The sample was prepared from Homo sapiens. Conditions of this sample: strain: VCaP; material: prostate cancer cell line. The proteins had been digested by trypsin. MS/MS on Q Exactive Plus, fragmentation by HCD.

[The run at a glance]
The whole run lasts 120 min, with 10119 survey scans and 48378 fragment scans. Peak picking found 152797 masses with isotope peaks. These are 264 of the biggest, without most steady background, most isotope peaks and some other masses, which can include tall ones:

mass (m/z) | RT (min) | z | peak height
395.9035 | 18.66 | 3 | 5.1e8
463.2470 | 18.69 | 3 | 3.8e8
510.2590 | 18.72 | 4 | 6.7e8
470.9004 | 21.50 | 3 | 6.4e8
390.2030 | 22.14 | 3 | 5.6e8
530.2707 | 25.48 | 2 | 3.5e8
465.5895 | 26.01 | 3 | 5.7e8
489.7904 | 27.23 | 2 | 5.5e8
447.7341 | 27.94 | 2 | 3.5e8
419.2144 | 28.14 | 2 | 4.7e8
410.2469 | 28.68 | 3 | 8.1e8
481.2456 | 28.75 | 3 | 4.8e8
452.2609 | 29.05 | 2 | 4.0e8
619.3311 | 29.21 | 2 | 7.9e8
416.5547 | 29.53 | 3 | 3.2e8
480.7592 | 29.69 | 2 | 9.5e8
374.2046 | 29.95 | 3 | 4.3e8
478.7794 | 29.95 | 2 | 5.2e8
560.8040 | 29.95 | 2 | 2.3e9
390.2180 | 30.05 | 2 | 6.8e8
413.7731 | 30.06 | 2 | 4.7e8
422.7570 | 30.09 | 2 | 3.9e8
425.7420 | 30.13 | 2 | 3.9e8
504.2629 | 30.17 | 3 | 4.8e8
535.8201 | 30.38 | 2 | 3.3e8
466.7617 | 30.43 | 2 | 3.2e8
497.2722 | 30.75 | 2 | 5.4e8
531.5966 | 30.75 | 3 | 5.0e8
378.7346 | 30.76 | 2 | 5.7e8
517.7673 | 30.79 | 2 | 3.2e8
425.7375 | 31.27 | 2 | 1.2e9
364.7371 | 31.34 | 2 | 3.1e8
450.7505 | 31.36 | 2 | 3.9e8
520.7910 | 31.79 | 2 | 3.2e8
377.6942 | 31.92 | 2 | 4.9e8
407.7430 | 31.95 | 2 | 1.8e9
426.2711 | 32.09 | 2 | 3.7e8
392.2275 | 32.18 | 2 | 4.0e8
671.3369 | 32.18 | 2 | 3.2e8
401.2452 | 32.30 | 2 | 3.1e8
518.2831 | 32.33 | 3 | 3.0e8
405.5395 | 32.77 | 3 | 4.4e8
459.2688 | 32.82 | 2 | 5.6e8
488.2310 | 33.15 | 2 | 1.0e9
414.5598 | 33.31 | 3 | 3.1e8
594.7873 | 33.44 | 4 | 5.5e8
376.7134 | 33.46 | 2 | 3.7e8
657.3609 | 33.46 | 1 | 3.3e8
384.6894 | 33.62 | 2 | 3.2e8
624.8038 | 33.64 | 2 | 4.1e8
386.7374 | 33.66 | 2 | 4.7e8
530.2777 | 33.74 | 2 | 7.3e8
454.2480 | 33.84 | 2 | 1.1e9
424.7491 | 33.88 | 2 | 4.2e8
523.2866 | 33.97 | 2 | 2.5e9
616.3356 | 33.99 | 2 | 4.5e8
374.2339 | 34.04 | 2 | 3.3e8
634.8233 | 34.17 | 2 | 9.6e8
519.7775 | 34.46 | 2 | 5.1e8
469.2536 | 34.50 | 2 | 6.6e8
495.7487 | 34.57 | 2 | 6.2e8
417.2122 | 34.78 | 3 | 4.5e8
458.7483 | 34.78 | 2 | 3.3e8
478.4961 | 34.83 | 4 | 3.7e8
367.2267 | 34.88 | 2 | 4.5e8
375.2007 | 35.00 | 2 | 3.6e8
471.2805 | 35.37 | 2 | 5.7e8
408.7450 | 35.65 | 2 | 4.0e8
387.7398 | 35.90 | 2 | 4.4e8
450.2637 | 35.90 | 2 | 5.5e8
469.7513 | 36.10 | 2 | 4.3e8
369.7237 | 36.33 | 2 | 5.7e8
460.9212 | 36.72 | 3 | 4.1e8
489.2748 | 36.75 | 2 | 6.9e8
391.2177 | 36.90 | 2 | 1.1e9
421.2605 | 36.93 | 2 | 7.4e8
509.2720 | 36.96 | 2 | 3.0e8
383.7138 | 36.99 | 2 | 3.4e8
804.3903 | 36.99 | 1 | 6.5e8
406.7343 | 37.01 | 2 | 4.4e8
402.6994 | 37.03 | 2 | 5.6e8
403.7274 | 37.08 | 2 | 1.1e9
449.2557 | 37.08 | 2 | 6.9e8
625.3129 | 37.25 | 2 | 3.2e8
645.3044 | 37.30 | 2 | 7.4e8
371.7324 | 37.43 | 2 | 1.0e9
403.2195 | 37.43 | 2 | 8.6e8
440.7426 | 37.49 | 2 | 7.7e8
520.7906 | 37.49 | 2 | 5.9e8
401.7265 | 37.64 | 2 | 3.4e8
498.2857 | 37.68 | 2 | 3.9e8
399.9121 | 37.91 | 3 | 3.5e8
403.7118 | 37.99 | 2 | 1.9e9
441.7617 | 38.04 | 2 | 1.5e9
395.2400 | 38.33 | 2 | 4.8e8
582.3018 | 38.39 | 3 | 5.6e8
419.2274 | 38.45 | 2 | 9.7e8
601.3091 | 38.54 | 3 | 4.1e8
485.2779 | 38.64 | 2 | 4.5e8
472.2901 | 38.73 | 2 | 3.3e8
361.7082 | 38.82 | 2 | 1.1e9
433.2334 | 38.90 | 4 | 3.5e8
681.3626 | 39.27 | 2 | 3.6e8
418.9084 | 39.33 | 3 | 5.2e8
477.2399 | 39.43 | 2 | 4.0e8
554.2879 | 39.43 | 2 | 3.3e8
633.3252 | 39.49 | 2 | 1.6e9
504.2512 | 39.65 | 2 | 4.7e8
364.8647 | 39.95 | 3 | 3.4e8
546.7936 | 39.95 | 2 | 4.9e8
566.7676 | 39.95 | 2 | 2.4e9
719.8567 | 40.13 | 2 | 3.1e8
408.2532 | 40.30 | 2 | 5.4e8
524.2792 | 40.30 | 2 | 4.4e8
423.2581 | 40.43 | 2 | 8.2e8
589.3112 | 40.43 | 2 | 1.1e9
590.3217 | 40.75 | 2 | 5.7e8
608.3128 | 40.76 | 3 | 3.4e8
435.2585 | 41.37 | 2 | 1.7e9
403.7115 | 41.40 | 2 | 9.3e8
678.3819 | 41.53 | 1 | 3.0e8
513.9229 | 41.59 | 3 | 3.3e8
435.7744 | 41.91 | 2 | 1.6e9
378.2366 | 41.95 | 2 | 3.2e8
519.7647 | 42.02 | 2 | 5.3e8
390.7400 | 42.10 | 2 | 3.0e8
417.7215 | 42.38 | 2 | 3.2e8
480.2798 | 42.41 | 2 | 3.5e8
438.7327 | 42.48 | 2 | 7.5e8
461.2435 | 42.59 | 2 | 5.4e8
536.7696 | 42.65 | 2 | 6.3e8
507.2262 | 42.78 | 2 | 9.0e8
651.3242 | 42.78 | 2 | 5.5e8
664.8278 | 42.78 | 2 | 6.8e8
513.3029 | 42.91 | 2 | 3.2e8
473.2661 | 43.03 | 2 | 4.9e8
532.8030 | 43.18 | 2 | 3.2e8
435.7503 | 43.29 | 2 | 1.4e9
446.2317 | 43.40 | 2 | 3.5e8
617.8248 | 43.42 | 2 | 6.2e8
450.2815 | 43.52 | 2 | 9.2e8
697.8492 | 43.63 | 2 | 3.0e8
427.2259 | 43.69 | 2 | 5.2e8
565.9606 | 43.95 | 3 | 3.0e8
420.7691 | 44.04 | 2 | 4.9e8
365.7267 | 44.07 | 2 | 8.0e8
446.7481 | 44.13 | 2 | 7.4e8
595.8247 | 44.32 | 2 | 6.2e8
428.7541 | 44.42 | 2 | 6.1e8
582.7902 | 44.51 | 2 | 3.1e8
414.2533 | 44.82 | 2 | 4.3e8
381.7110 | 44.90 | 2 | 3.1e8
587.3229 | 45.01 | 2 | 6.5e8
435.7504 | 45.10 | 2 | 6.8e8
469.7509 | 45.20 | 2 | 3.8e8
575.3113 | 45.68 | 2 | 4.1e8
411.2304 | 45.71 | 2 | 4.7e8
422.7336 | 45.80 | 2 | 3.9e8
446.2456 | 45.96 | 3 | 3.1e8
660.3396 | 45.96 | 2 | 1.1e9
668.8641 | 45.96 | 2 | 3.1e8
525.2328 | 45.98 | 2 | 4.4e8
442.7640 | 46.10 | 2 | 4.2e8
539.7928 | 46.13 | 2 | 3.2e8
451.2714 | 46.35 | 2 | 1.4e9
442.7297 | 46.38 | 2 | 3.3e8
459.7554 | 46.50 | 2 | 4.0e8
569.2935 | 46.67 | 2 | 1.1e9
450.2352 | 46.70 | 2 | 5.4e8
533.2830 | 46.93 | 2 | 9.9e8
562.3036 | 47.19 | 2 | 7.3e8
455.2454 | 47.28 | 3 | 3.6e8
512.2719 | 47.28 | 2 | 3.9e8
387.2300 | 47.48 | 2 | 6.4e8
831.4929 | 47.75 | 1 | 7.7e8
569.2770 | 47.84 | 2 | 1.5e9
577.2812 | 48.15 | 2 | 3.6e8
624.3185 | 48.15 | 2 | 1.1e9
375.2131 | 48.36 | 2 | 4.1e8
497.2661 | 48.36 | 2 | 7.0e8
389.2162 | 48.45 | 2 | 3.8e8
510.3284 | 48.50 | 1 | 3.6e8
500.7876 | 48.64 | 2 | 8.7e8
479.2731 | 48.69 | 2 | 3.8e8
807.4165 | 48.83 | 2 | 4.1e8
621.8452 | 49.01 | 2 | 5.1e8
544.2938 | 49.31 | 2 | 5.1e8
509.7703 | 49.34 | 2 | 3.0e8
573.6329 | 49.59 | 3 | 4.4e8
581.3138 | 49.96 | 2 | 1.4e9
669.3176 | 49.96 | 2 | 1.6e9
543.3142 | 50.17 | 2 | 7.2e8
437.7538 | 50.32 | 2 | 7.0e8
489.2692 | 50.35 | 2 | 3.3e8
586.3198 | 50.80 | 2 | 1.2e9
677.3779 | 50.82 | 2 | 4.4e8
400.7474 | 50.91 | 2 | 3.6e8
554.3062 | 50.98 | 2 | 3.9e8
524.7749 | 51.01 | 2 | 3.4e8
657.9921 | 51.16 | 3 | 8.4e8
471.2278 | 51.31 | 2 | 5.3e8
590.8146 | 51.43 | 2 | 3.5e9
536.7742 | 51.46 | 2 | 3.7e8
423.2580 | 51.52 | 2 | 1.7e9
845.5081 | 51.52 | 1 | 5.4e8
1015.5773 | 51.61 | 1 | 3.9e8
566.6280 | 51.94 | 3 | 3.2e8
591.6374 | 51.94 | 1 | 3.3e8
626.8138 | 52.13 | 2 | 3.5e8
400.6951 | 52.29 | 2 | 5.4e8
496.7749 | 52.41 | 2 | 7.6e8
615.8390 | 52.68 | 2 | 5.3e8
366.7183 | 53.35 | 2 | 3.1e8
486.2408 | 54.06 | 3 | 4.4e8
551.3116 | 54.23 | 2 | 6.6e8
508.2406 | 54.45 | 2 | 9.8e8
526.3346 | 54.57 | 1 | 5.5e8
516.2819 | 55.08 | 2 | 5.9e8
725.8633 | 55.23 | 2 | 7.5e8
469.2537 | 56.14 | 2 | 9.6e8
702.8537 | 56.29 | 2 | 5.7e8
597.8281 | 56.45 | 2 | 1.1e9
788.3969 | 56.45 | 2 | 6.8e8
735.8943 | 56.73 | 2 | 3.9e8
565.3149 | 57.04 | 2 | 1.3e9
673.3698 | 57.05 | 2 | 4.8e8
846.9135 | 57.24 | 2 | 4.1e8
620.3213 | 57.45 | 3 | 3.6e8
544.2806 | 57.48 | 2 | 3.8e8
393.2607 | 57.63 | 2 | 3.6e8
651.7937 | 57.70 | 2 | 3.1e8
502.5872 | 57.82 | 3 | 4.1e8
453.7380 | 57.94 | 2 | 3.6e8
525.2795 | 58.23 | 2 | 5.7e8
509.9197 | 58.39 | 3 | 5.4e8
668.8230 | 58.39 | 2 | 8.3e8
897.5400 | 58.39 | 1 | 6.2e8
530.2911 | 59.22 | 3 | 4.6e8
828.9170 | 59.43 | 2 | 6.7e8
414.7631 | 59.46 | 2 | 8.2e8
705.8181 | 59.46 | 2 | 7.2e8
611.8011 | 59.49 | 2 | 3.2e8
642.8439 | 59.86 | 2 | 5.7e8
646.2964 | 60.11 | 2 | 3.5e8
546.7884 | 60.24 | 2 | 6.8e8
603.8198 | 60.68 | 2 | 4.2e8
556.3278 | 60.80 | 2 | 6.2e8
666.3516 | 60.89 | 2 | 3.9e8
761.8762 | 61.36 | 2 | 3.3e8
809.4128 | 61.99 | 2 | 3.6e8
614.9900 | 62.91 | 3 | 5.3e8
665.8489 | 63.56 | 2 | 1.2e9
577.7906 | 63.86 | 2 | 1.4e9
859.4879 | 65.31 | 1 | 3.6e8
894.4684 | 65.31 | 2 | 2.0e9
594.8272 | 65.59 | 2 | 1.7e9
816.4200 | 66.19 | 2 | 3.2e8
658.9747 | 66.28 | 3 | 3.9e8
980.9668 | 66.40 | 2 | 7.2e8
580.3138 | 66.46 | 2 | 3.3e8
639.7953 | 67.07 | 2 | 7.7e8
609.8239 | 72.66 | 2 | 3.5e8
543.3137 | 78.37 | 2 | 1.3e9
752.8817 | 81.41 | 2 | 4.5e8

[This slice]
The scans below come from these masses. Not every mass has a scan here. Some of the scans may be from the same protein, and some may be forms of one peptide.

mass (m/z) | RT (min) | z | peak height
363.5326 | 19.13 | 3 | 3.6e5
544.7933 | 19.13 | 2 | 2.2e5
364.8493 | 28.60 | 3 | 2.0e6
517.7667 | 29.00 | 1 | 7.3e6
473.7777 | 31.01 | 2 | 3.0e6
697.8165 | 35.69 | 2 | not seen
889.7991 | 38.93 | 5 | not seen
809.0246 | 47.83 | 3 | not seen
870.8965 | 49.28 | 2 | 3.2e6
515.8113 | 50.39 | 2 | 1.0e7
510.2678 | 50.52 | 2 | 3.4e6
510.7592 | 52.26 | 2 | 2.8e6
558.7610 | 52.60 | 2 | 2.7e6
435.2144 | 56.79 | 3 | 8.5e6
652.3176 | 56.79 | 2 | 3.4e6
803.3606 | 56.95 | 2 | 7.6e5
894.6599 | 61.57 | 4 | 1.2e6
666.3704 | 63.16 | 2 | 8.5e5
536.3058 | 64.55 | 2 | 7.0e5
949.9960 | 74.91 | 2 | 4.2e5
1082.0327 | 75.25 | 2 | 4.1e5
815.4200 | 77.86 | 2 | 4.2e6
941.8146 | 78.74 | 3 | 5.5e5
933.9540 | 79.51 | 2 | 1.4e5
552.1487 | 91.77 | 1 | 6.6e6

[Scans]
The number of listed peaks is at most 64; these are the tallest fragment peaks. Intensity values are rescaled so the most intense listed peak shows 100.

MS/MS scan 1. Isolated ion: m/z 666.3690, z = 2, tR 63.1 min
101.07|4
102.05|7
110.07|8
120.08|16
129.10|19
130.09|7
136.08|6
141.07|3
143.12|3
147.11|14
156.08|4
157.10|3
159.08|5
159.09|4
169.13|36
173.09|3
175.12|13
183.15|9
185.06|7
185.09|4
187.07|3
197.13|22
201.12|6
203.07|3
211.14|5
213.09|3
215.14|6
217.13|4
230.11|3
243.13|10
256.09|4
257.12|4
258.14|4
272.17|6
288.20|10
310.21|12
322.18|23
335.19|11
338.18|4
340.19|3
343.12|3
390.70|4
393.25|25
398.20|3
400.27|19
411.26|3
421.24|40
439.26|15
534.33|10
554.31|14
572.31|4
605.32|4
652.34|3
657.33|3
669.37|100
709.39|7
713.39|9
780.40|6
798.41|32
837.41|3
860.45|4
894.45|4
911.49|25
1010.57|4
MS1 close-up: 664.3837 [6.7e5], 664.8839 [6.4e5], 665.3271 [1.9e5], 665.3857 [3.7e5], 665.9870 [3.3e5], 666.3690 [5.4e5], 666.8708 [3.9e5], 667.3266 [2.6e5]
Peak assignments: 175.12 = y1 +R | 272.17 = y2 +P | 400.27 = y3 +K | 572.31 = y5 +GD | 669.37 = y6 +P | 335.19 = y6^2+ | 798.41 = y7 +E | 911.49 = y8 +L | 1010.57 = y9 +V | 554.31 = y10^2+ +P | 322.18 = b3 +(pyro)-QLP | 421.24 = b4 +V | 534.33 = b5 +L | 652.34 = y6-NH3 | 780.40 = y7-H2O | 390.70 = y7-H2O^2+ | 197.13 = a2 | 393.25 = a4 | 183.15 = int. LP-CO | 211.14 = int. LP | 215.14 = int. LE-CO | 243.13 = int. LE | 310.21 = int. LPV | 340.19 = int. LEP | 398.20 = int. PGDK | 439.26 = int. PVLE | 101.07 = immonium Q | 102.05 = immonium E
Sequence: (pyro)-QLPVLEPGDKPR, 99%
From: Rab9 effector protein with kelch motifs (RABEPK, Q7Z6M1)

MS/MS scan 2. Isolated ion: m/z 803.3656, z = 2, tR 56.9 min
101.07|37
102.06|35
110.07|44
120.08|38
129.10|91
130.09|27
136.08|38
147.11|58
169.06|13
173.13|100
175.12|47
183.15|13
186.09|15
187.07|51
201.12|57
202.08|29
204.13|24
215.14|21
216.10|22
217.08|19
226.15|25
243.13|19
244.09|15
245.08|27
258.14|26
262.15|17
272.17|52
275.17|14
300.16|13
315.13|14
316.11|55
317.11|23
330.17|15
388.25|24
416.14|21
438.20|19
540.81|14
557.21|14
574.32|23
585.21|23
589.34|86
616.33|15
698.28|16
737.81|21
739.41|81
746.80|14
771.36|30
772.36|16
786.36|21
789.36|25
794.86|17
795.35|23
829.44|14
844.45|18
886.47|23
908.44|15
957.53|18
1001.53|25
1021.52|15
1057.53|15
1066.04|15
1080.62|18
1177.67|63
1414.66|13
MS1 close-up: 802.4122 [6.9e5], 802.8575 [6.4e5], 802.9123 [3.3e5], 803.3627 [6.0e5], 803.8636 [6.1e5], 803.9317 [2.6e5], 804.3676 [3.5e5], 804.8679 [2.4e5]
Peak assignments: 147.11 = y1 +K | 204.13 = y2 +G | 438.20 = y4 +SM(ox) | 795.35 = y7 +DLE | 908.44 = y8 +L | 1021.52 = y9 +L | 202.08 = b2 +NS | 317.11 = b3 +D | 585.21 = b5 +MH | 698.28 = b6 +L | 129.10 = y1-H2O | 130.09 = y1-NH3 | 844.45 = y8-CH4SO | 957.53 = y9-CH4SO | 771.36 = precursor-CH4SO^2+ | 794.86 = precursor-NH3^2+ | 102.06 = immonium E | 110.07 = immonium H
Sequence: NSDMHLLDLESM(ox)GK, 99%
From: Rab GTPase-activating protein 1 (RABGAP1, Q9Y3P9)

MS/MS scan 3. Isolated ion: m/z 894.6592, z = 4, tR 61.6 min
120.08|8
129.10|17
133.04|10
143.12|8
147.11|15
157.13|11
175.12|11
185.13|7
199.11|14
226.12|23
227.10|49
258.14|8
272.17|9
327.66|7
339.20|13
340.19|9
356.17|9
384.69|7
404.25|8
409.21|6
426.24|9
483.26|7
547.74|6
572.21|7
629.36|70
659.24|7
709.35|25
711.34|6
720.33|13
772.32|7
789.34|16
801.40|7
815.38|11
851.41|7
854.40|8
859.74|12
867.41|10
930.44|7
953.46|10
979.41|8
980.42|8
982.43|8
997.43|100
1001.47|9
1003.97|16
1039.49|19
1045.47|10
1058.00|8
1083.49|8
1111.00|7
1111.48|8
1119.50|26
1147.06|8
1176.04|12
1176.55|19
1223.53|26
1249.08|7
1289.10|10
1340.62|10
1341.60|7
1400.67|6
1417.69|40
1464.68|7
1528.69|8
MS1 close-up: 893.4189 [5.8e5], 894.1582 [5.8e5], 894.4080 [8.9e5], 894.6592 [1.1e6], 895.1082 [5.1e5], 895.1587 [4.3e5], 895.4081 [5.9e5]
Peak assignments: 147.11 = y1 +K | 404.25 = y3 +KE | 629.36 = y5 +PQ | 801.40 = y7 +GD | 930.44 = y8 +E | 1045.47 = y9 +D | 1417.69 = y12 +PFK | 709.35 = y12^2+ | 953.46 = y16^2+ | 1003.97 = y17^2+ +T | 1039.49 = y18^2+ +A | 1119.50 = y19^2+ +C(cam) | 1176.04 = y20^2+ +L | 1289.10 = y22^2+ +PE | 859.74 = y22^3+ | 226.12 = b2 +PQ | 339.20 = b3 +L | 426.24 = b4 +S | 483.26 = b5 +G | 711.34 = b9 | 997.43 = b13 | 1223.53 = b15 +PE | 129.10 = y1-H2O | 258.14 = y2-H2O | 1400.67 = y12-NH3 | 1111.00 = y19-NH3^2+ | 409.21 = b4-NH3 | 979.41 = b13-H2O | 980.42 = b13-NH3 | 199.11 = int. PE-CO | 227.10 = int. PE | 340.19 = int. PEL | 120.08 = immonium F | 133.04 = immonium C(cam) | 1176.55 = y20^2+ isotope
Sequence: PQLSGGGGGGGGDPELC(cam)ATDEMIPFKDEGDPQKEK picked at isotope +2, 99%
From: Lymphoid enhancer-binding factor 1 (LEF1, Q9UJU2)

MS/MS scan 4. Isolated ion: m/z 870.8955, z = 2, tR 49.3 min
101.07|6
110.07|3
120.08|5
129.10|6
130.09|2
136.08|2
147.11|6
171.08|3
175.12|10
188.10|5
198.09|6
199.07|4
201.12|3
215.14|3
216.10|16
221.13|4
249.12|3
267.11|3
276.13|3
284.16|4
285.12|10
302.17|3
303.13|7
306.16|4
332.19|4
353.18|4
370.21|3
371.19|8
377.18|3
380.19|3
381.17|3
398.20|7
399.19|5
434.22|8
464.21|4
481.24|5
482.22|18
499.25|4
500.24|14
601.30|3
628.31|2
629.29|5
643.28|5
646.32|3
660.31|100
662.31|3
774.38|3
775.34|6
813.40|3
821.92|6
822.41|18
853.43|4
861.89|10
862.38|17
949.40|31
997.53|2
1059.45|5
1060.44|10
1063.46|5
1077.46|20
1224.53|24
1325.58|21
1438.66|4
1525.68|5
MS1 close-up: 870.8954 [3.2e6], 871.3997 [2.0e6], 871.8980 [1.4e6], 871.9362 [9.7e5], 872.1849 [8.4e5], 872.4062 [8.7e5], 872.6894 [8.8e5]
Peak assignments: 175.12 = y1 +R | 306.16 = y2 +M | 434.22 = y3 +Q | 660.31 = y5 +PE | 775.34 = y6 +D | 949.40 = y8 +SS | 1077.46 = y9 +Q | 1224.53 = y10 +F | 1325.58 = y11 +T | 1438.66 = y12 +L | 216.10 = b2 +QS | 303.13 = b3 +S | 643.28 = y5-NH3 | 1059.45 = y9-H2O | 1060.44 = y9-NH3 | 198.09 = b2-H2O | 199.07 = b2-NH3 | 285.12 = b3-H2O | 398.20 = b4-H2O | 399.19 = b4-NH3 | 499.25 = b5-H2O | 500.24 = b5-NH3 | 646.32 = b6-H2O | 774.38 = b7-H2O | 1063.46 = b10-H2O | 101.07 = a1 | 188.10 = a2 | 861.89 = precursor-H2O^2+ | 201.12 = int. SL | 215.14 = int. LT | 221.13 = int. TF-CO | 249.12 = int. TF | 276.13 = int. FQ | 284.16 = int. SLT-H2O | 302.17 = int. SLT | 377.18 = int. TFQ | 464.21 = int. TFQS | 120.08 = immonium F
Sequence: QSSLTFQSSDPEQMR, 99%
From: Cordon-bleu protein-like 1 (COBLL1, Q53SF7)

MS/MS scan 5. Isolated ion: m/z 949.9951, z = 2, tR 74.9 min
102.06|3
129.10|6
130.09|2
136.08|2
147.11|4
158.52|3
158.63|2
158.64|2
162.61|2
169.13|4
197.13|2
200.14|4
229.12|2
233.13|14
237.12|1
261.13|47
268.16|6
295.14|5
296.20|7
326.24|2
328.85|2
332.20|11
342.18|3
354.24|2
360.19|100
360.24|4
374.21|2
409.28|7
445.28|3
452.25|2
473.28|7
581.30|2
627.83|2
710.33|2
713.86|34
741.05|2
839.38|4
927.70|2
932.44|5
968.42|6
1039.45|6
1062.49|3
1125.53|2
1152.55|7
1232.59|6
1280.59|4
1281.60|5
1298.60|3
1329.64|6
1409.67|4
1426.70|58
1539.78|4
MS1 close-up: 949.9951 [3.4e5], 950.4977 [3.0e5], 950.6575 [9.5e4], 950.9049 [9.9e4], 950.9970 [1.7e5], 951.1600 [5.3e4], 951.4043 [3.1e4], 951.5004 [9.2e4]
Peak assignments: 147.11 = y1 +K | 1062.49 = y9 | 1232.59 = y11 +GL | 1329.64 = y12 +P | 1426.70 = y13 +P | 713.86 = y13^2+ | 1539.78 = y14 +I | 261.13 = b2 +M(ox)L | 360.19 = b3 +V | 473.28 = b4 +I | 129.10 = y1-H2O | 130.09 = y1-NH3 | 1409.67 = y13-NH3 | 197.13 = b2-CH4SO | 296.20 = b3-CH4SO | 342.18 = b3-H2O | 409.28 = b4-CH4SO | 233.13 = a2 | 332.20 = a3 | 445.28 = a4 | 268.16 = int. PGL | 326.24 = int. LVI | 102.06 = immonium E
Sequence: M(ox)LVIPPGLSEEEEALQK, 90%
From: Negative elongation factor E (NELFE, P18615)

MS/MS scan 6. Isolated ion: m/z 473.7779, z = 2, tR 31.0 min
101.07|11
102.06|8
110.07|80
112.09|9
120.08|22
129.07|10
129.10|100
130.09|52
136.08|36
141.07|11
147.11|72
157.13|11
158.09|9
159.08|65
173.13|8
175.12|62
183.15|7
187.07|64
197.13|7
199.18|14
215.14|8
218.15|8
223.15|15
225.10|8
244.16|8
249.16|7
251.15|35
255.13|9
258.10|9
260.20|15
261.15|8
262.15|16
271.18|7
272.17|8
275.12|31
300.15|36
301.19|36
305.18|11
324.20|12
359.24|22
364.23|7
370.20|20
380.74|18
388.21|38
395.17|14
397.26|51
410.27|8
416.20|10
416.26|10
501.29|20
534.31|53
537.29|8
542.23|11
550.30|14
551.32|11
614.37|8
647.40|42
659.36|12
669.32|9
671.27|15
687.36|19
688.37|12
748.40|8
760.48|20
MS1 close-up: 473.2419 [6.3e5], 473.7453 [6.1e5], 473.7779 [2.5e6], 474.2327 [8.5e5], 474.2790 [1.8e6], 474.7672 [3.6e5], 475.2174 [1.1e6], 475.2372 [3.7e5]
Peak assignments: 147.11 = y1 +K | 260.20 = y2 +I | 397.26 = y3 +H | 534.31 = y4 +H | 647.40 = y5 +L | 324.20 = y5^2+ | 760.48 = y6 +L | 380.74 = y6^2+ | 416.26 = y7^2+ +A | 187.07 = b2 +DA | 300.15 = b3 +L | 550.30 = b5 +LH | 687.36 = b6 +H | 129.10 = y1-H2O | 130.09 = y1-NH3 | 159.08 = a2 | 659.36 = a6 | 223.15 = int. LH-CO | 251.15 = int. LH | 275.12 = int. HH | 364.23 = int. LLH | 388.21 = int. LHH | 501.29 = int. LLHH | 110.07 = immonium H
Sequence: DALLHHIK, 99%
From: Bridge-like lipid transfer protein family member 3B (BLTP3B, A0JNW5)

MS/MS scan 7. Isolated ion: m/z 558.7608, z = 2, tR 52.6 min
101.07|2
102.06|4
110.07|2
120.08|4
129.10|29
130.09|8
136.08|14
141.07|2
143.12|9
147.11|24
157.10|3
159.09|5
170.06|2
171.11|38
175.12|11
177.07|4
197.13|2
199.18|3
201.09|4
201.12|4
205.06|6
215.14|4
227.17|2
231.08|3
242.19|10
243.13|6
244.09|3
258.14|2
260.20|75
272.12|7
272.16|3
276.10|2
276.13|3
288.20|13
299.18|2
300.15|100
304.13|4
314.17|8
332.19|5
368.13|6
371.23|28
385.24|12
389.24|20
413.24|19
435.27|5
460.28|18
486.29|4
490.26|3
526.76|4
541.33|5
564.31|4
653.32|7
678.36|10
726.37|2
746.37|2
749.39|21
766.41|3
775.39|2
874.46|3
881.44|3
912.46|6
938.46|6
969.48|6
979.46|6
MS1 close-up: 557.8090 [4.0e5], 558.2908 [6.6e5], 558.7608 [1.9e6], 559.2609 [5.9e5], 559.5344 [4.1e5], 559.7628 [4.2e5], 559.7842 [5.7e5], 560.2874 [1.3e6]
Peak assignments: 175.12 = y1 +R | 288.20 = y2 +L | 435.27 = y3 +F | 564.31 = y4 +E | 678.36 = y5 +N | 749.39 = y6 +A | 912.46 = y7 +Y | 969.48 = y8 +G | 205.06 = b2 +M(ox)G | 368.13 = b3 +Y | 141.07 = b2-CH4SO | 304.13 = b3-CH4SO | 177.07 = a2 | 526.76 = precursor-CH4SO^2+ | 102.06 = immonium E | 120.08 = immonium F | 136.08 = immonium Y
Sequence: M(ox)GYANEFLR, 99%
From: Polyhomeotic-like protein 3 (PHC3, Q8NDX5)

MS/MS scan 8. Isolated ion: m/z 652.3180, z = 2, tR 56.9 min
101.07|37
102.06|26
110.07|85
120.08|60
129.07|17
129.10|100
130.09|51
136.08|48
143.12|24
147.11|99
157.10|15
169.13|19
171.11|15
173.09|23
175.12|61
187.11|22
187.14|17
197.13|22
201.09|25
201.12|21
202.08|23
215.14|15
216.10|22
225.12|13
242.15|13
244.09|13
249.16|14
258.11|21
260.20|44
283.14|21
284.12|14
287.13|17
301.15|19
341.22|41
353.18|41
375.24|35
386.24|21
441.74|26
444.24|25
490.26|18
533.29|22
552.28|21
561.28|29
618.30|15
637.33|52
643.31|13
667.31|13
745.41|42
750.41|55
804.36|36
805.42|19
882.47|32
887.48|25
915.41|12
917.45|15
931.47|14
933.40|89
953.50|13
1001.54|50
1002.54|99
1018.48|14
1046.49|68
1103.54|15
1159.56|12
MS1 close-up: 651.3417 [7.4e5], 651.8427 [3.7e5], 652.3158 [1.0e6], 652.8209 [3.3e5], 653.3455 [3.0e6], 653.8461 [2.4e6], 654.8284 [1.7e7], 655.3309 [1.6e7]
Peak assignments: 175.12 = y1 +R | 375.24 = y3 +LS | 490.26 = y4 +D | 637.33 = y5 +F | 750.41 = y6 +L | 887.48 = y7 +H | 444.24 = y7^2+ | 1103.54 = y9 +TD | 552.28 = y9^2+ | 201.09 = b2 +AE | 667.31 = b6 | 284.12 = b3-H2O | 173.09 = a2 | 643.31 = precursor-H2O^2+ | 102.06 = immonium E | 110.07 = immonium H | 120.08 = immonium F
Sequence: AETDHLFDLSR, 99%
From: DNA methyltransferase 1-associated protein 1 (DMAP1, Q9NPF5)

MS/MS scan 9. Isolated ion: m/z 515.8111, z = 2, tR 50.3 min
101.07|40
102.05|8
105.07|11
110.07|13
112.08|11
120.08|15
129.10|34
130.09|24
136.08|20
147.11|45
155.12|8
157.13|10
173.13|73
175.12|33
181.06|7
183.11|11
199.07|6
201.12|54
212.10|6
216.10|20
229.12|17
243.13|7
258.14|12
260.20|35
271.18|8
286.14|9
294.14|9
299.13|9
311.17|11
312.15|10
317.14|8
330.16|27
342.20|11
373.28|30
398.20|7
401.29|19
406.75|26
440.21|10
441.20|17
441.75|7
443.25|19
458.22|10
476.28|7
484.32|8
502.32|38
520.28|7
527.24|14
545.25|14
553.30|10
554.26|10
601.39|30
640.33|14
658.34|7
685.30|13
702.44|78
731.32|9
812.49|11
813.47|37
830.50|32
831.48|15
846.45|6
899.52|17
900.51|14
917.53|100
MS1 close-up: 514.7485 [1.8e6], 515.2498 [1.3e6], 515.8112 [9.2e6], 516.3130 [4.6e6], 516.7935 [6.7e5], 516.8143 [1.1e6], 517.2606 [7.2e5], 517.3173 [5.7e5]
Peak assignments: 147.11 = y1 +K | 260.20 = y2 +L | 373.28 = y3 +I | 502.32 = y4 +E | 601.39 = y5 +V | 702.44 = y6 +T | 830.50 = y7 +Q | 917.53 = y8 +S | 201.12 = b2 +IS | 658.34 = b6 | 129.10 = y1-H2O | 130.09 = y1-NH3 | 484.32 = y4-H2O | 812.49 = y7-H2O | 813.47 = y7-NH3 | 406.75 = y7-H2O^2+ | 899.52 = y8-H2O | 900.51 = y8-NH3 | 183.11 = b2-H2O | 311.17 = b3-H2O | 312.15 = b3-NH3 | 640.33 = b6-H2O | 173.13 = a2 | 216.10 = int. SQ | 229.12 = int. VE | 243.13 = int. EI | 299.13 = int. SQT-H2O | 317.14 = int. SQT | 330.16 = int. TVE | 342.20 = int. VEI | 443.25 = int. TVEI | 458.22 = int. QTVE | 101.07 = immonium Q | 102.05 = immonium E
Sequence: ISQTVEILK, 99%
From: Septin-5 (SEPTIN5, Q99719)

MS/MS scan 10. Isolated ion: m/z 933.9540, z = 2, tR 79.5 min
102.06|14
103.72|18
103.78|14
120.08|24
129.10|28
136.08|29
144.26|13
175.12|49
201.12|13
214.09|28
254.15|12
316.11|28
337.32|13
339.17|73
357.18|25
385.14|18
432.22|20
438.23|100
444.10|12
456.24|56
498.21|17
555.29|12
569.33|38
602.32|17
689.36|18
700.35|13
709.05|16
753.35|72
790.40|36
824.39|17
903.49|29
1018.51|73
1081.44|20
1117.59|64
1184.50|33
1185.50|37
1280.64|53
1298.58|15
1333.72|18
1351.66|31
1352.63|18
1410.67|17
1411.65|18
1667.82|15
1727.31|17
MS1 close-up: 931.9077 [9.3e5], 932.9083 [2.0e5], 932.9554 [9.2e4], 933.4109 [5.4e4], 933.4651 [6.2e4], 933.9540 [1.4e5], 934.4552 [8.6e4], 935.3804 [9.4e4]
Peak assignments: 175.12 = y1 +R | 432.22 = y3 +QE | 602.32 = y5 +AV | 689.36 = y6 +S | 790.40 = y7 +T | 903.49 = y8 +L | 1018.51 = y9 +D | 1117.59 = y10 +V | 1280.64 = y11 +Y | 1351.66 = y12 +A | 254.15 = b3-H2O | 498.21 = b5-H2O | 316.11 = int. DEA | 339.17 = int. VQE-H2O | 357.18 = int. VQE | 102.06 = immonium E | 136.08 = immonium Y
Sequence: ASIDEAYVDLTSAVQER, 99%
From: DNA polymerase eta (POLH, Q9Y253)

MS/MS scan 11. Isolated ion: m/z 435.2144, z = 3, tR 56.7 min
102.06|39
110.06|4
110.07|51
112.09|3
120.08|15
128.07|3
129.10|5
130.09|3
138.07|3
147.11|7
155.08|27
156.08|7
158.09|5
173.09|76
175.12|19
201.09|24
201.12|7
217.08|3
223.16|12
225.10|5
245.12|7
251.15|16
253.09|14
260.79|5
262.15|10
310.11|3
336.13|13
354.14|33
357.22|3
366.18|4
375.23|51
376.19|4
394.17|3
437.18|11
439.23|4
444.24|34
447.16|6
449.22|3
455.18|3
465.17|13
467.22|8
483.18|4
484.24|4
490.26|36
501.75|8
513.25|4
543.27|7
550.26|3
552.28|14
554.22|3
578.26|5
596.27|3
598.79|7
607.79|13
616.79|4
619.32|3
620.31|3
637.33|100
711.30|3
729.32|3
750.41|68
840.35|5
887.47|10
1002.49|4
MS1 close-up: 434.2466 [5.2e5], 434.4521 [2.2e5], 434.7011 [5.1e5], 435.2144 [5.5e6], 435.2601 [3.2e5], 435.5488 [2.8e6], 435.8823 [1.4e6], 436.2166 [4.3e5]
Same neutral mass as scan 8, at another charge and at about the same time. The peaks in common include that scan's y1, y3, y4, y5, y6, y7, y7^2+ and y9^2+.
Peak assignments: 175.12 = y1 +R | 262.15 = y2 +S | 375.23 = y3 +L | 490.26 = y4 +D | 637.33 = y5 +F | 750.41 = y6 +L | 887.47 = y7 +H | 444.24 = y7^2+ | 1002.49 = y8 +D | 501.75 = y8^2+ | 552.28 = y9^2+ +T | 616.79 = y10^2+ +E | 201.09 = b2 +AE | 554.22 = b5 +TDH | 158.09 = y1-NH3 | 245.12 = y2-NH3 | 357.22 = y3-H2O | 619.32 = y5-H2O | 620.31 = y5-NH3 | 543.27 = y9-H2O^2+ | 607.79 = y10-H2O^2+ | 173.09 = a2 | 201.12 = int. LS | 217.08 = int. TD | 223.16 = int. HL-CO | 225.10 = int. DH-CO | 251.15 = int. HL | 253.09 = int. DH | 336.13 = int. TDH-H2O | 354.14 = int. TDH | 366.18 = int. DHL | 376.19 = int. LFD | 467.22 = int. TDHL | 483.18 = int. ETDH | 513.25 = int. DHLF | 102.06 = immonium E | 110.07 = immonium H | 112.09 = immonium R-NH3 | 120.08 = immonium F
Sequence: AETDHLFDLSR, 99%
From: DNA methyltransferase 1-associated protein 1 (DMAP1, Q9NPF5)

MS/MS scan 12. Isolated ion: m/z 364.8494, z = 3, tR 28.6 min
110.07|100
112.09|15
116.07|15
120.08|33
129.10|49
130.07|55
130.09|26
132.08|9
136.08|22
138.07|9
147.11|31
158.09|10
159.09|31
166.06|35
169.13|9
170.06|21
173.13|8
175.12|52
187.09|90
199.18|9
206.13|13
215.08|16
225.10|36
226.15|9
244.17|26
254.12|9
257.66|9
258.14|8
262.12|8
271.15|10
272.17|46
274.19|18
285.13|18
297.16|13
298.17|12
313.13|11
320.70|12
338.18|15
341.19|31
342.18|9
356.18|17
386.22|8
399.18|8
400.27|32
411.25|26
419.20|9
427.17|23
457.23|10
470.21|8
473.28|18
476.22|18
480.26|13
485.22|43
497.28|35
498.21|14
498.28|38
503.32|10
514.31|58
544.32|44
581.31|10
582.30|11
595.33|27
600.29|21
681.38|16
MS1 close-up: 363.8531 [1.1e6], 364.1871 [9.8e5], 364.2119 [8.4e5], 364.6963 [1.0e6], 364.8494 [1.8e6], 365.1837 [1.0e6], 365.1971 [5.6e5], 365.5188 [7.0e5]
Peak assignments: 175.12 = y1 +R | 274.19 = y2 +V | 411.25 = y3 +H | 206.13 = y3^2+ | 498.28 = y4 +S | 595.33 = y5 +P | 298.17 = y5^2+ | 166.06 = b1 +(fo)-H | 313.13 = b2 +F | 427.17 = b3 +N | 498.21 = b4 +A | 158.09 = y1-NH3 | 138.07 = a1 | 285.13 = a2 | 399.18 = a3 | 470.21 = a4 | 110.07 = immonium H | 112.09 = immonium R-NH3 | 120.08 = immonium F
Sequence: (fo)-HFNAPSHVR, 80%; another sequence or form, 20%
From: Ribosomal protein uL24-like (RPL26L1, Q9UNX3), if the peptide is right

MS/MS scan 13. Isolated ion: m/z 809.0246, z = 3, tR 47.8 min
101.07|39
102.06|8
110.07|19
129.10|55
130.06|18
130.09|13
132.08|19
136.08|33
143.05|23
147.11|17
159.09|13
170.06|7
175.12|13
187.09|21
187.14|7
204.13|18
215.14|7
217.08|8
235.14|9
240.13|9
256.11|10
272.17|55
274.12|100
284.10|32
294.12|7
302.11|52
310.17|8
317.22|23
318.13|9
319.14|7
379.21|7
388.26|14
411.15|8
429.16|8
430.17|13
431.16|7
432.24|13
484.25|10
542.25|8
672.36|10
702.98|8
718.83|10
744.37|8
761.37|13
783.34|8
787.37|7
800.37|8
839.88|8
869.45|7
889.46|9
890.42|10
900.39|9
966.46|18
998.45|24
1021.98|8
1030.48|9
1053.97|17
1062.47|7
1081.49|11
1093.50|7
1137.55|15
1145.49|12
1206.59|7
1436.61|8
Peak assignments: 147.11 = y1 +K | 204.13 = y2 +G | 317.22 = y3 +L | 388.26 = y4 +A | 672.36 = y6 +M(ox)H | 787.37 = y7 +D | 1030.48 = y9 +DQ | 1145.49 = y10 +D | 718.83 = y12^2+ +YK | 783.34 = y13^2+ +E | 839.88 = y14^2+ +I | 890.42 = y15^2+ +T | 998.45 = y17^2+ +SE | 1062.47 = y18^2+ +Q | 302.11 = b2 +DW | 430.17 = b3 +Q | 129.10 = y1-H2O | 130.09 = y1-NH3 | 966.46 = y9-CH4SO | 1081.49 = y10-CH4SO | 1053.97 = y18-NH3^2+ | 284.10 = b2-H2O | 274.12 = a2 | 187.14 = int. TI-CO | 215.14 = int. TI | 217.08 = int. SE | 318.13 = int. SET | 379.21 = int. HALG | 101.07 = immonium Q | 102.06 = immonium E | 110.07 = immonium H | 136.08 = immonium Y | 159.09 = immonium W
Sequence: DWQSETIEYKDDQDM(ox)HALGK, 99%
From: Cordon-bleu protein-like 1 (COBLL1, Q53SF7)

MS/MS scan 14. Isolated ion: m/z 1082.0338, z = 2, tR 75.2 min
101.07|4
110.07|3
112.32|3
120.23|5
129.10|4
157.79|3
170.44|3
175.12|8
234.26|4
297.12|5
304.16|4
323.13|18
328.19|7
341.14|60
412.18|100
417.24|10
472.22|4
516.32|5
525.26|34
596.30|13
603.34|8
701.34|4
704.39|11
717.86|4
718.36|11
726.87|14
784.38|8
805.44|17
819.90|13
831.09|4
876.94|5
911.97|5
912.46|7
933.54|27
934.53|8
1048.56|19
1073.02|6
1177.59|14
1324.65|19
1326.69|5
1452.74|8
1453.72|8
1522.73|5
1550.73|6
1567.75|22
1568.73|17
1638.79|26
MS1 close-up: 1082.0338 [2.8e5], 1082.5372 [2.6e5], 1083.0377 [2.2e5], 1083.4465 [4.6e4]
Peak assignments: 175.12 = y1 +R | 304.16 = y2 +E | 417.24 = y3 +L | 516.32 = y4 +V | 603.34 = y5 +S | 704.39 = y6 +T | 805.44 = y7 +T | 933.54 = y8 +K | 1048.56 = y9 +D | 1177.59 = y10 +E | 1324.65 = y11 +F | 1452.74 = y12 +Q | 726.87 = y12^2+ | 1567.75 = y13 +D | 784.38 = y13^2+ | 1638.79 = y14 +A | 819.90 = y14^2+ | 911.97 = y16^2+ +AL | 341.14 = b3 +(pyro)-QTQ | 412.18 = b4 +A | 525.26 = b5 +L | 596.30 = b6 +A | 717.86 = y12-H2O^2+ | 718.36 = y12-NH3^2+ | 1550.73 = y13-NH3 | 323.13 = b3-H2O | 1073.02 = precursor-H2O^2+ | 101.07 = immonium Q
Sequence: (pyro)-QTQALADQFEDKTTSVLER, 99%
From: Tetratricopeptide repeat protein 27 (TTC27, Q6P3X3)

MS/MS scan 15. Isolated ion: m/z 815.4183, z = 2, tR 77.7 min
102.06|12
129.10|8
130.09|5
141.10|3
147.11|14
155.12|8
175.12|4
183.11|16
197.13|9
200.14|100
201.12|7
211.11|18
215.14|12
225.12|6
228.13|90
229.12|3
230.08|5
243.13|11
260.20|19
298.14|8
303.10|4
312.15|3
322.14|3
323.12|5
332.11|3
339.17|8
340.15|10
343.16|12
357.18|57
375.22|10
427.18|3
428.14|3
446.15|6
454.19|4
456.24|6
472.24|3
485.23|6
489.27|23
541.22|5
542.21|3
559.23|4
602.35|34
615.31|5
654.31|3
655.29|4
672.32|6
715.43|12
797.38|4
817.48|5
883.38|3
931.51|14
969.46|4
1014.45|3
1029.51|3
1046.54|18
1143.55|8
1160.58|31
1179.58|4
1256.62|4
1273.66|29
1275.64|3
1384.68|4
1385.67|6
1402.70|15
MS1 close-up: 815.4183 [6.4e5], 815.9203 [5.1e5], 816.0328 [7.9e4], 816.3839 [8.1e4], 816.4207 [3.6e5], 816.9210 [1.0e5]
Peak assignments: 147.11 = y1 +K | 260.20 = y2 +I | 375.22 = y3 +D | 489.27 = y4 +N | 602.35 = y5 +L | 715.43 = y6 +I | 931.51 = y8 +DT | 1046.54 = y9 +D | 1160.58 = y10 +N | 1273.66 = y11 +L | 1402.70 = y12 +E | 228.13 = b2 +NL | 357.18 = b3 +E | 129.10 = y1-H2O | 130.09 = y1-NH3 | 472.24 = y4-NH3 | 1029.51 = y9-NH3 | 1143.55 = y10-NH3 | 1385.67 = y12-NH3 | 211.11 = b2-NH3 | 339.17 = b3-H2O | 340.15 = b3-NH3 | 200.14 = a2 | 197.13 = int. TI-H2O | 201.12 = int. DI-CO | 215.14 = int. TI | 225.12 = int. LE-H2O | 229.12 = int. DI | 230.08 = int. ND | 243.13 = int. LE | 332.11 = int. DDT | 343.16 = int. LND | 446.15 = int. NDDT | 456.24 = int. ILND | 102.06 = immonium E
Sequence: NLELNDDTILNDIK, 99%
From: Tetratricopeptide repeat protein 27 (TTC27, Q6P3X3)

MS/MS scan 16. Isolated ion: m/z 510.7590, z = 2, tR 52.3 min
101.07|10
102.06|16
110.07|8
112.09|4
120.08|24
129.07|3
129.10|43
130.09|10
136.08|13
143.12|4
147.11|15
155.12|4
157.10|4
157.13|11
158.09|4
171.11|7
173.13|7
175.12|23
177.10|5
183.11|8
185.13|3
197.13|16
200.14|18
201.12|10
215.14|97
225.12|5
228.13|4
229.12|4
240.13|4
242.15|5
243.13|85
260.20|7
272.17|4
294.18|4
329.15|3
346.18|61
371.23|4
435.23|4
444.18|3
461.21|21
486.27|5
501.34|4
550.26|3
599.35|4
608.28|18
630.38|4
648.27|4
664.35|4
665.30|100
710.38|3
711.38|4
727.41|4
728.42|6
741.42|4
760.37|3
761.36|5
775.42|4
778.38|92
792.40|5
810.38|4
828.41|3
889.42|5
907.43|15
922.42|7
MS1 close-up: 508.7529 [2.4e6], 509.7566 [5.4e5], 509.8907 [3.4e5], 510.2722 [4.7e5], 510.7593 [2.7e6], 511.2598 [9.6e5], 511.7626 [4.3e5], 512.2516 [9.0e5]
Peak assignments: 175.12 = y1 +R | 346.18 = y3 +GN | 461.21 = y4 +N(deam) | 608.28 = y5 +F | 665.30 = y6 +G | 778.38 = y7 +I | 907.43 = y8 +E | 243.13 = b2 +LE | 158.09 = y1-NH3 | 329.15 = y3-NH3 | 444.18 = y4-NH3 | 648.27 = y6-NH3 | 889.42 = y8-H2O | 225.12 = b2-H2O | 215.14 = a2 | 143.12 = int. IG-CO | 171.11 = int. IG | 102.06 = immonium E | 112.09 = immonium R-NH3 | 120.08 = immonium F
Sequence: LEIGFN(deam)GNR, 99%
From: Transmembrane 9 superfamily member 3 (TM9SF3, Q9HD45)

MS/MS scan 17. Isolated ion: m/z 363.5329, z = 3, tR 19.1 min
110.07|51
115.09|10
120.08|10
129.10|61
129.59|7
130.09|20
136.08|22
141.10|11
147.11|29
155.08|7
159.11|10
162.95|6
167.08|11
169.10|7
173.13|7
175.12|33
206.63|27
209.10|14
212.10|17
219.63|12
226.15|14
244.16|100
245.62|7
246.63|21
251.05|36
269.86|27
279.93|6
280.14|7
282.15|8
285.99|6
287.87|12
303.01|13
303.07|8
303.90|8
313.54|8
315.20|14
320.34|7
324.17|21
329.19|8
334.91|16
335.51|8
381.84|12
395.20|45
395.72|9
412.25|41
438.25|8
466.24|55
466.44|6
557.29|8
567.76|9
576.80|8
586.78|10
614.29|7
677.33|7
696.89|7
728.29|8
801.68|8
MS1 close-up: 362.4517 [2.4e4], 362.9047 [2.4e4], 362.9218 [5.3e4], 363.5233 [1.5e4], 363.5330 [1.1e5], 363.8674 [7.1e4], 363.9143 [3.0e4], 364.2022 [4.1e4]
Peak assignments: 147.11 = y1 +K | 244.16 = y2 +P | 315.20 = y3 +A | 412.25 = y4 +P | 206.63 = y4^2+ | 324.17 = b3 +SVH | 395.20 = b4 +A | 466.24 = b5 +A | 282.15 = b6^2+ +P | 677.33 = b7 +N | 129.10 = y1-H2O | 130.09 = y1-NH3 | 226.15 = y2-H2O | 169.10 = b2-H2O | 159.11 = a2 | 438.25 = a5 | 209.10 = int. HA | 212.10 = int. PN | 280.14 = int. HAA | 110.07 = immonium H
Sequence: SVHAAPNPAPK, 99%
From: Cordon-bleu protein-like 1 (COBLL1, Q53SF7)

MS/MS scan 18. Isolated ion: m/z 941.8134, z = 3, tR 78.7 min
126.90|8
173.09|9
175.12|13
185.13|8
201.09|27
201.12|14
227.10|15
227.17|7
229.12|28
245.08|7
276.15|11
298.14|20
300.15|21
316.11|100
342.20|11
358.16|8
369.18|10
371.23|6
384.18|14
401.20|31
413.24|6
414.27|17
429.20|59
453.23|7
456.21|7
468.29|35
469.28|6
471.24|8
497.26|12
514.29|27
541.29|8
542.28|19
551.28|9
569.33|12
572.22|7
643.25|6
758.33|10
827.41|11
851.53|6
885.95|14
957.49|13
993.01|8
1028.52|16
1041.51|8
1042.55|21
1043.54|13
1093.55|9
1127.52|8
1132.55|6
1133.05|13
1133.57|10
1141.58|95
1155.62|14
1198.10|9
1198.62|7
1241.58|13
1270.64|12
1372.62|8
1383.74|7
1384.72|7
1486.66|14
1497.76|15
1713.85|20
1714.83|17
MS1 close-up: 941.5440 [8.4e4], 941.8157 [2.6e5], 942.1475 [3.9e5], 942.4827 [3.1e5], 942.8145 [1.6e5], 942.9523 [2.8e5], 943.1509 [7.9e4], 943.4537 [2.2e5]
Peak assignments: 175.12 = y1 +R | 371.23 = y3 +PV | 468.29 = y4 +P | 569.33 = y5 +T | 827.41 = y7 +EE | 1042.55 = y9 +SK | 1155.62 = y10 +I | 1270.64 = y11 +D | 1383.74 = y12 +L | 1497.76 = y13 +N | 1713.85 = y15 +SE | 957.49 = y17^2+ +SL | 993.01 = y18^2+ +A | 1028.52 = y19^2+ +A | 1141.58 = y21^2+ +PE | 1198.10 = y22^2+ +L | 201.09 = b2 +AE | 316.11 = b3 +D | 429.20 = b4 +L | 542.28 = b5 +L | 1132.55 = y21-H2O^2+ | 1133.05 = y21-NH3^2+ | 173.09 = a2 | 401.20 = a4 | 514.29 = a5 | 201.12 = int. SL | 227.10 = int. PE | 227.17 = int. LL | 229.12 = int. DL | 245.08 = int. ED | 298.14 = int. PEA | 342.20 = int. DLL | 358.16 = int. EDL | 369.18 = int. PEAA | 456.21 = int. PEAAS | 471.24 = int. EDLL
Sequence: AEDLLPEAASLSENLDISKEETPPVR, 99%
From: Bridge-like lipid transfer protein family member 3B (BLTP3B, A0JNW5)

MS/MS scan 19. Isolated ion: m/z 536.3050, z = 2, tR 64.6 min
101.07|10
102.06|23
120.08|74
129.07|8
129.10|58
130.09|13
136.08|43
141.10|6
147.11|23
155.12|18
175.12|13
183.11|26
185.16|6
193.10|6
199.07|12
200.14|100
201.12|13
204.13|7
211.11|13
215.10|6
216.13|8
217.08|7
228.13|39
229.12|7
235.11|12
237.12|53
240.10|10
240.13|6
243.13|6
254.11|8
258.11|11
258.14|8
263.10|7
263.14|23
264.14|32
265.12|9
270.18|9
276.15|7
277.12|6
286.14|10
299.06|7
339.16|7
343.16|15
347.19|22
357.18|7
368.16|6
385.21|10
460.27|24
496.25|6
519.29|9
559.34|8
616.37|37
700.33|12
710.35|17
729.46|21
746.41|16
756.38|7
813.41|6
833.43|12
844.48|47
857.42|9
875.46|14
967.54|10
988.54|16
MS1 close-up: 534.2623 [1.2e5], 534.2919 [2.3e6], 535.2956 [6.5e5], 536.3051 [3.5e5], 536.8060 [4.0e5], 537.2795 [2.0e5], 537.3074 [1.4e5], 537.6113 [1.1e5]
Peak assignments: 147.11 = y1 +K | 276.15 = y2 +E | 347.19 = y3 +A | 460.27 = y4 +L | 559.34 = y5 +V | 616.37 = y6 +G | 729.46 = y7 +I | 844.48 = y8 +D | 228.13 = b2 +NL | 343.16 = b3 +D | 129.10 = y1-H2O | 130.09 = y1-NH3 | 258.14 = y2-H2O | 211.11 = b2-NH3 | 200.14 = a2 | 270.18 = int. IGV | 286.14 = int. DIG | 385.21 = int. DIGV | 102.06 = immonium E
Sequence: NLDIGVLAEK, 99%
From: Protein MMS22-like (MMS22L, Q6ZRQ5)

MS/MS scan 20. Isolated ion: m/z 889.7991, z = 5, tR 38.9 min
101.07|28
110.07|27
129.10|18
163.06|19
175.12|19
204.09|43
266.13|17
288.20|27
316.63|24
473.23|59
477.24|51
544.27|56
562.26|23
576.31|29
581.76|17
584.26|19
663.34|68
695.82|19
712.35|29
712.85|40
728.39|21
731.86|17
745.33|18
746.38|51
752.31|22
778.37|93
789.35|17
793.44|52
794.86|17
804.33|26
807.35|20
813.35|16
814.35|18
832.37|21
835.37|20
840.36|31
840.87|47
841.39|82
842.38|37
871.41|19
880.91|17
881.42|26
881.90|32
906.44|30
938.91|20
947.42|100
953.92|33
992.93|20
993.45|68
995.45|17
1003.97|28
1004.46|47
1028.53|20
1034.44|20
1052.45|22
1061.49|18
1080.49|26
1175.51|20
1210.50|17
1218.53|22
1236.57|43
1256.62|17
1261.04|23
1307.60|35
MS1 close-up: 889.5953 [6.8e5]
Peak assignments: 175.12 = y1 +R | 477.24 = y4 +NTS | 576.31 = y5 +V | 663.34 = y6 +S | 778.37 = y7 +D | 906.44 = y8 +Q | 993.45 = y9 +S | 1080.49 = y10 +S | 789.35 = y14^2+ | 947.42 = y17^2+ +STQ | 1003.97 = y18^2+ +I | 1218.53 = y22^2+ | 266.13 = b2 +HQ | 316.63 = b5^2+ +DHN | 745.33 = b6 +L | 832.37 = b7 +S | 1034.44 = b9 +DS | 581.76 = b10^2+ +K | 695.82 = b12^2+ +VE | 840.36 = b14^2+ +EC(cam) | 953.92 = b16^2+ +VQ | 1004.46 = b17^2+ +T | 938.91 = y17-NH3^2+ | 814.35 = b7-H2O | 995.45 = b17-H2O^2+ | 1210.50 = b21-NH3^2+ | 101.07 = immonium Q | 110.07 = immonium H
Sequence: HQDHNLSDSKVEEC(cam)VQTSNNNISTQHSC(cam)LSSQDSVNTSR picked at isotope +2, 85%; HQDHNLSDSKVEEC(cam)VQTSNNN(deam)ISTQHSC(cam)LSSQDSVNTSR picked at isotope +1, 5%
A deamidated peptide is hard to tell from a heavier isotope of the unmodified one.
From: Cordon-bleu protein-like 1 (COBLL1, Q53SF7)

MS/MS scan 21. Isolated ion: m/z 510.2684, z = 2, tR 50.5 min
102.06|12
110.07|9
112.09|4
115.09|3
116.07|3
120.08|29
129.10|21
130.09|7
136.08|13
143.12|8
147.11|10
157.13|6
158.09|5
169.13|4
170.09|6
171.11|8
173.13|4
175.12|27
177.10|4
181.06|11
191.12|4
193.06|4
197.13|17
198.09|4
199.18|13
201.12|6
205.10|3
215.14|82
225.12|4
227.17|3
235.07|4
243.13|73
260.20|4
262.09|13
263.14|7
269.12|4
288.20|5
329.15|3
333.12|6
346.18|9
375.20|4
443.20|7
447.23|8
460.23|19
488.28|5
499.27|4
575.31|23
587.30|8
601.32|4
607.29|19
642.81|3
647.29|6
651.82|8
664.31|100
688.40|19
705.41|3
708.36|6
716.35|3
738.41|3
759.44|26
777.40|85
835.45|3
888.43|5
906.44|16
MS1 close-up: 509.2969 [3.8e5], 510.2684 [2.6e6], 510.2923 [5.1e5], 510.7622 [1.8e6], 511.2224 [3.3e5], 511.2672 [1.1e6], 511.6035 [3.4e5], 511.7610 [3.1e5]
Relative to scan 16, this peptide measures about 0.98 Da lighter. Shared peaks include that scan's b2, y1 and y3. Moved by the same mass: scan 16's y4 to 460.23, y5 to 607.29, y6 to 664.31, y7 to 777.40, y8 to 906.44.
Peak assignments: 175.12 = y1 +R | 346.18 = y3 +GN | 460.23 = y4 +N | 607.29 = y5 +F | 664.31 = y6 +G | 777.40 = y7 +I | 906.44 = y8 +E | 243.13 = b2 +LE | 158.09 = y1-NH3 | 329.15 = y3-NH3 | 443.20 = y4-NH3 | 647.29 = y6-NH3 | 888.43 = y8-H2O | 225.12 = b2-H2O | 215.14 = a2 | 143.12 = int. IG-CO | 171.11 = int. IG | 177.10 = int. GF-CO | 205.10 = int. GF | 102.06 = immonium E | 112.09 = immonium R-NH3 | 120.08 = immonium F
Sequence: LEIGFNGNR, 99%
From: Transmembrane 9 superfamily member 3 (TM9SF3, Q9HD45)

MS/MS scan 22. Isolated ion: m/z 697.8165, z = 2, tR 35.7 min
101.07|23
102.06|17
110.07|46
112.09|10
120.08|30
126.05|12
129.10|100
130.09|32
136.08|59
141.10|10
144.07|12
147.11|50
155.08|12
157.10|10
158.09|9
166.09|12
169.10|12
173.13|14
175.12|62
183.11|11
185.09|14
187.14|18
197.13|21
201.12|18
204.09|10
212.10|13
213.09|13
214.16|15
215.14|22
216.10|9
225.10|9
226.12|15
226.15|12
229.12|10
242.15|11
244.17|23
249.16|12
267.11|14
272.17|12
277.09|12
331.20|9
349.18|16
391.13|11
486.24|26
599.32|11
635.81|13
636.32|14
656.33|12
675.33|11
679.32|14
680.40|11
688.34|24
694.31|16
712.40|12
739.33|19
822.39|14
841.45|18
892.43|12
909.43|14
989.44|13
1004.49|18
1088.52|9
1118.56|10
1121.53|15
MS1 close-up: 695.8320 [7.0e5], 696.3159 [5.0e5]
Peak assignments: 175.12 = y1 +R | 349.18 = y3 +SS | 486.24 = y4 +H | 599.32 = y5 +I | 841.45 = y7 +EL | 1118.56 = y9 +NY | 277.09 = b2 +M(ox)E | 391.13 = b3 +N | 158.09 = y1-NH3 | 213.09 = b2-CH4SO | 102.06 = immonium E | 110.07 = immonium H | 112.09 = immonium R-NH3 | 136.08 = immonium Y
Sequence: M(ox)ENYELIHSSR, 90%
From: Nischarin (NISCH, Q9Y2I1)

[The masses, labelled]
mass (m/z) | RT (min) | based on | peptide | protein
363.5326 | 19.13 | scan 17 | SVHAAPNPAPK | COBLL1
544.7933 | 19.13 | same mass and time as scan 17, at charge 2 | SVHAAPNPAPK | COBLL1
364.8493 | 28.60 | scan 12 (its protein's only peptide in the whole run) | (fo)-HFNAPSHVR (uncertain) | RPL26L1, if the peptide is right (rests on one peptide)
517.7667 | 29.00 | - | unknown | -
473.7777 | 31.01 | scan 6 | DALLHHIK | BLTP3B
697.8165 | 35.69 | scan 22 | M(ox)ENYELIHSSR | NISCH
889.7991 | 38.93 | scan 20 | HQDHNLSDSKVEEC(cam)VQTSNNNISTQHSC(cam)LSSQDSVNTSR picked at isotope +2 | COBLL1
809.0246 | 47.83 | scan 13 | DWQSETIEYKDDQDM(ox)HALGK | COBLL1
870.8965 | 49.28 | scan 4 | QSSLTFQSSDPEQMR | COBLL1
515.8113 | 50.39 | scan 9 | ISQTVEILK | SEPTIN5
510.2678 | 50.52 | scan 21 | LEIGFNGNR | TM9SF3
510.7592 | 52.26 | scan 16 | LEIGFN(deam)GNR | TM9SF3
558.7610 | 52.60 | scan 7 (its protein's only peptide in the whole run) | M(ox)GYANEFLR | PHC3 (rests on one peptide)
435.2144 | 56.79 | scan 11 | AETDHLFDLSR | DMAP1
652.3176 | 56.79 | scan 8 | AETDHLFDLSR | DMAP1
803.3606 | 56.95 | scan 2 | NSDMHLLDLESM(ox)GK | RABGAP1
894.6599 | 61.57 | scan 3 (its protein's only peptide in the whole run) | PQLSGGGGGGGGDPELC(cam)ATDEMIPFKDEGDPQKEK picked at isotope +2 | LEF1 (rests on one peptide)
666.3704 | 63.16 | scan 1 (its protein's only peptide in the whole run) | (pyro)-QLPVLEPGDKPR | RABEPK (rests on one peptide)
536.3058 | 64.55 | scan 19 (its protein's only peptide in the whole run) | NLDIGVLAEK | MMS22L (rests on one peptide)
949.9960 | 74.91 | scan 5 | M(ox)LVIPPGLSEEEEALQK | NELFE
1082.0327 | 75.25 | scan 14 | (pyro)-QTQALADQFEDKTTSVLER | TTC27
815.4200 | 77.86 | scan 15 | NLELNDDTILNDIK | TTC27
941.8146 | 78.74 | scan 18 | AEDLLPEAASLSENLDISKEETPPVR | BLTP3B
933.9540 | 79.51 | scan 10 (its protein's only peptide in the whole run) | ASIDEAYVDLTSAVQER | POLH (rests on one peptide)
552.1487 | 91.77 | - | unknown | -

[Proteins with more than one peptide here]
- Scans 4, 13, 17 and 20: 4 peptides of Cordon-bleu protein-like 1 (COBLL1, Q53SF7). These scans cover residues 617-655, 747-766, 887-897 and 1068-1082 of its 1128 residues.
- Scans 6 and 18: 2 peptides of Bridge-like lipid transfer protein family member 3B (BLTP3B, A0JNW5). These scans cover residues 1049-1074 and 1452-1459 of its 1464 residues.
- Scans 14 and 15: 2 peptides of Tetratricopeptide repeat protein 27 (TTC27, Q6P3X3). These scans cover residues 314-327 and 409-427 of its 843 residues.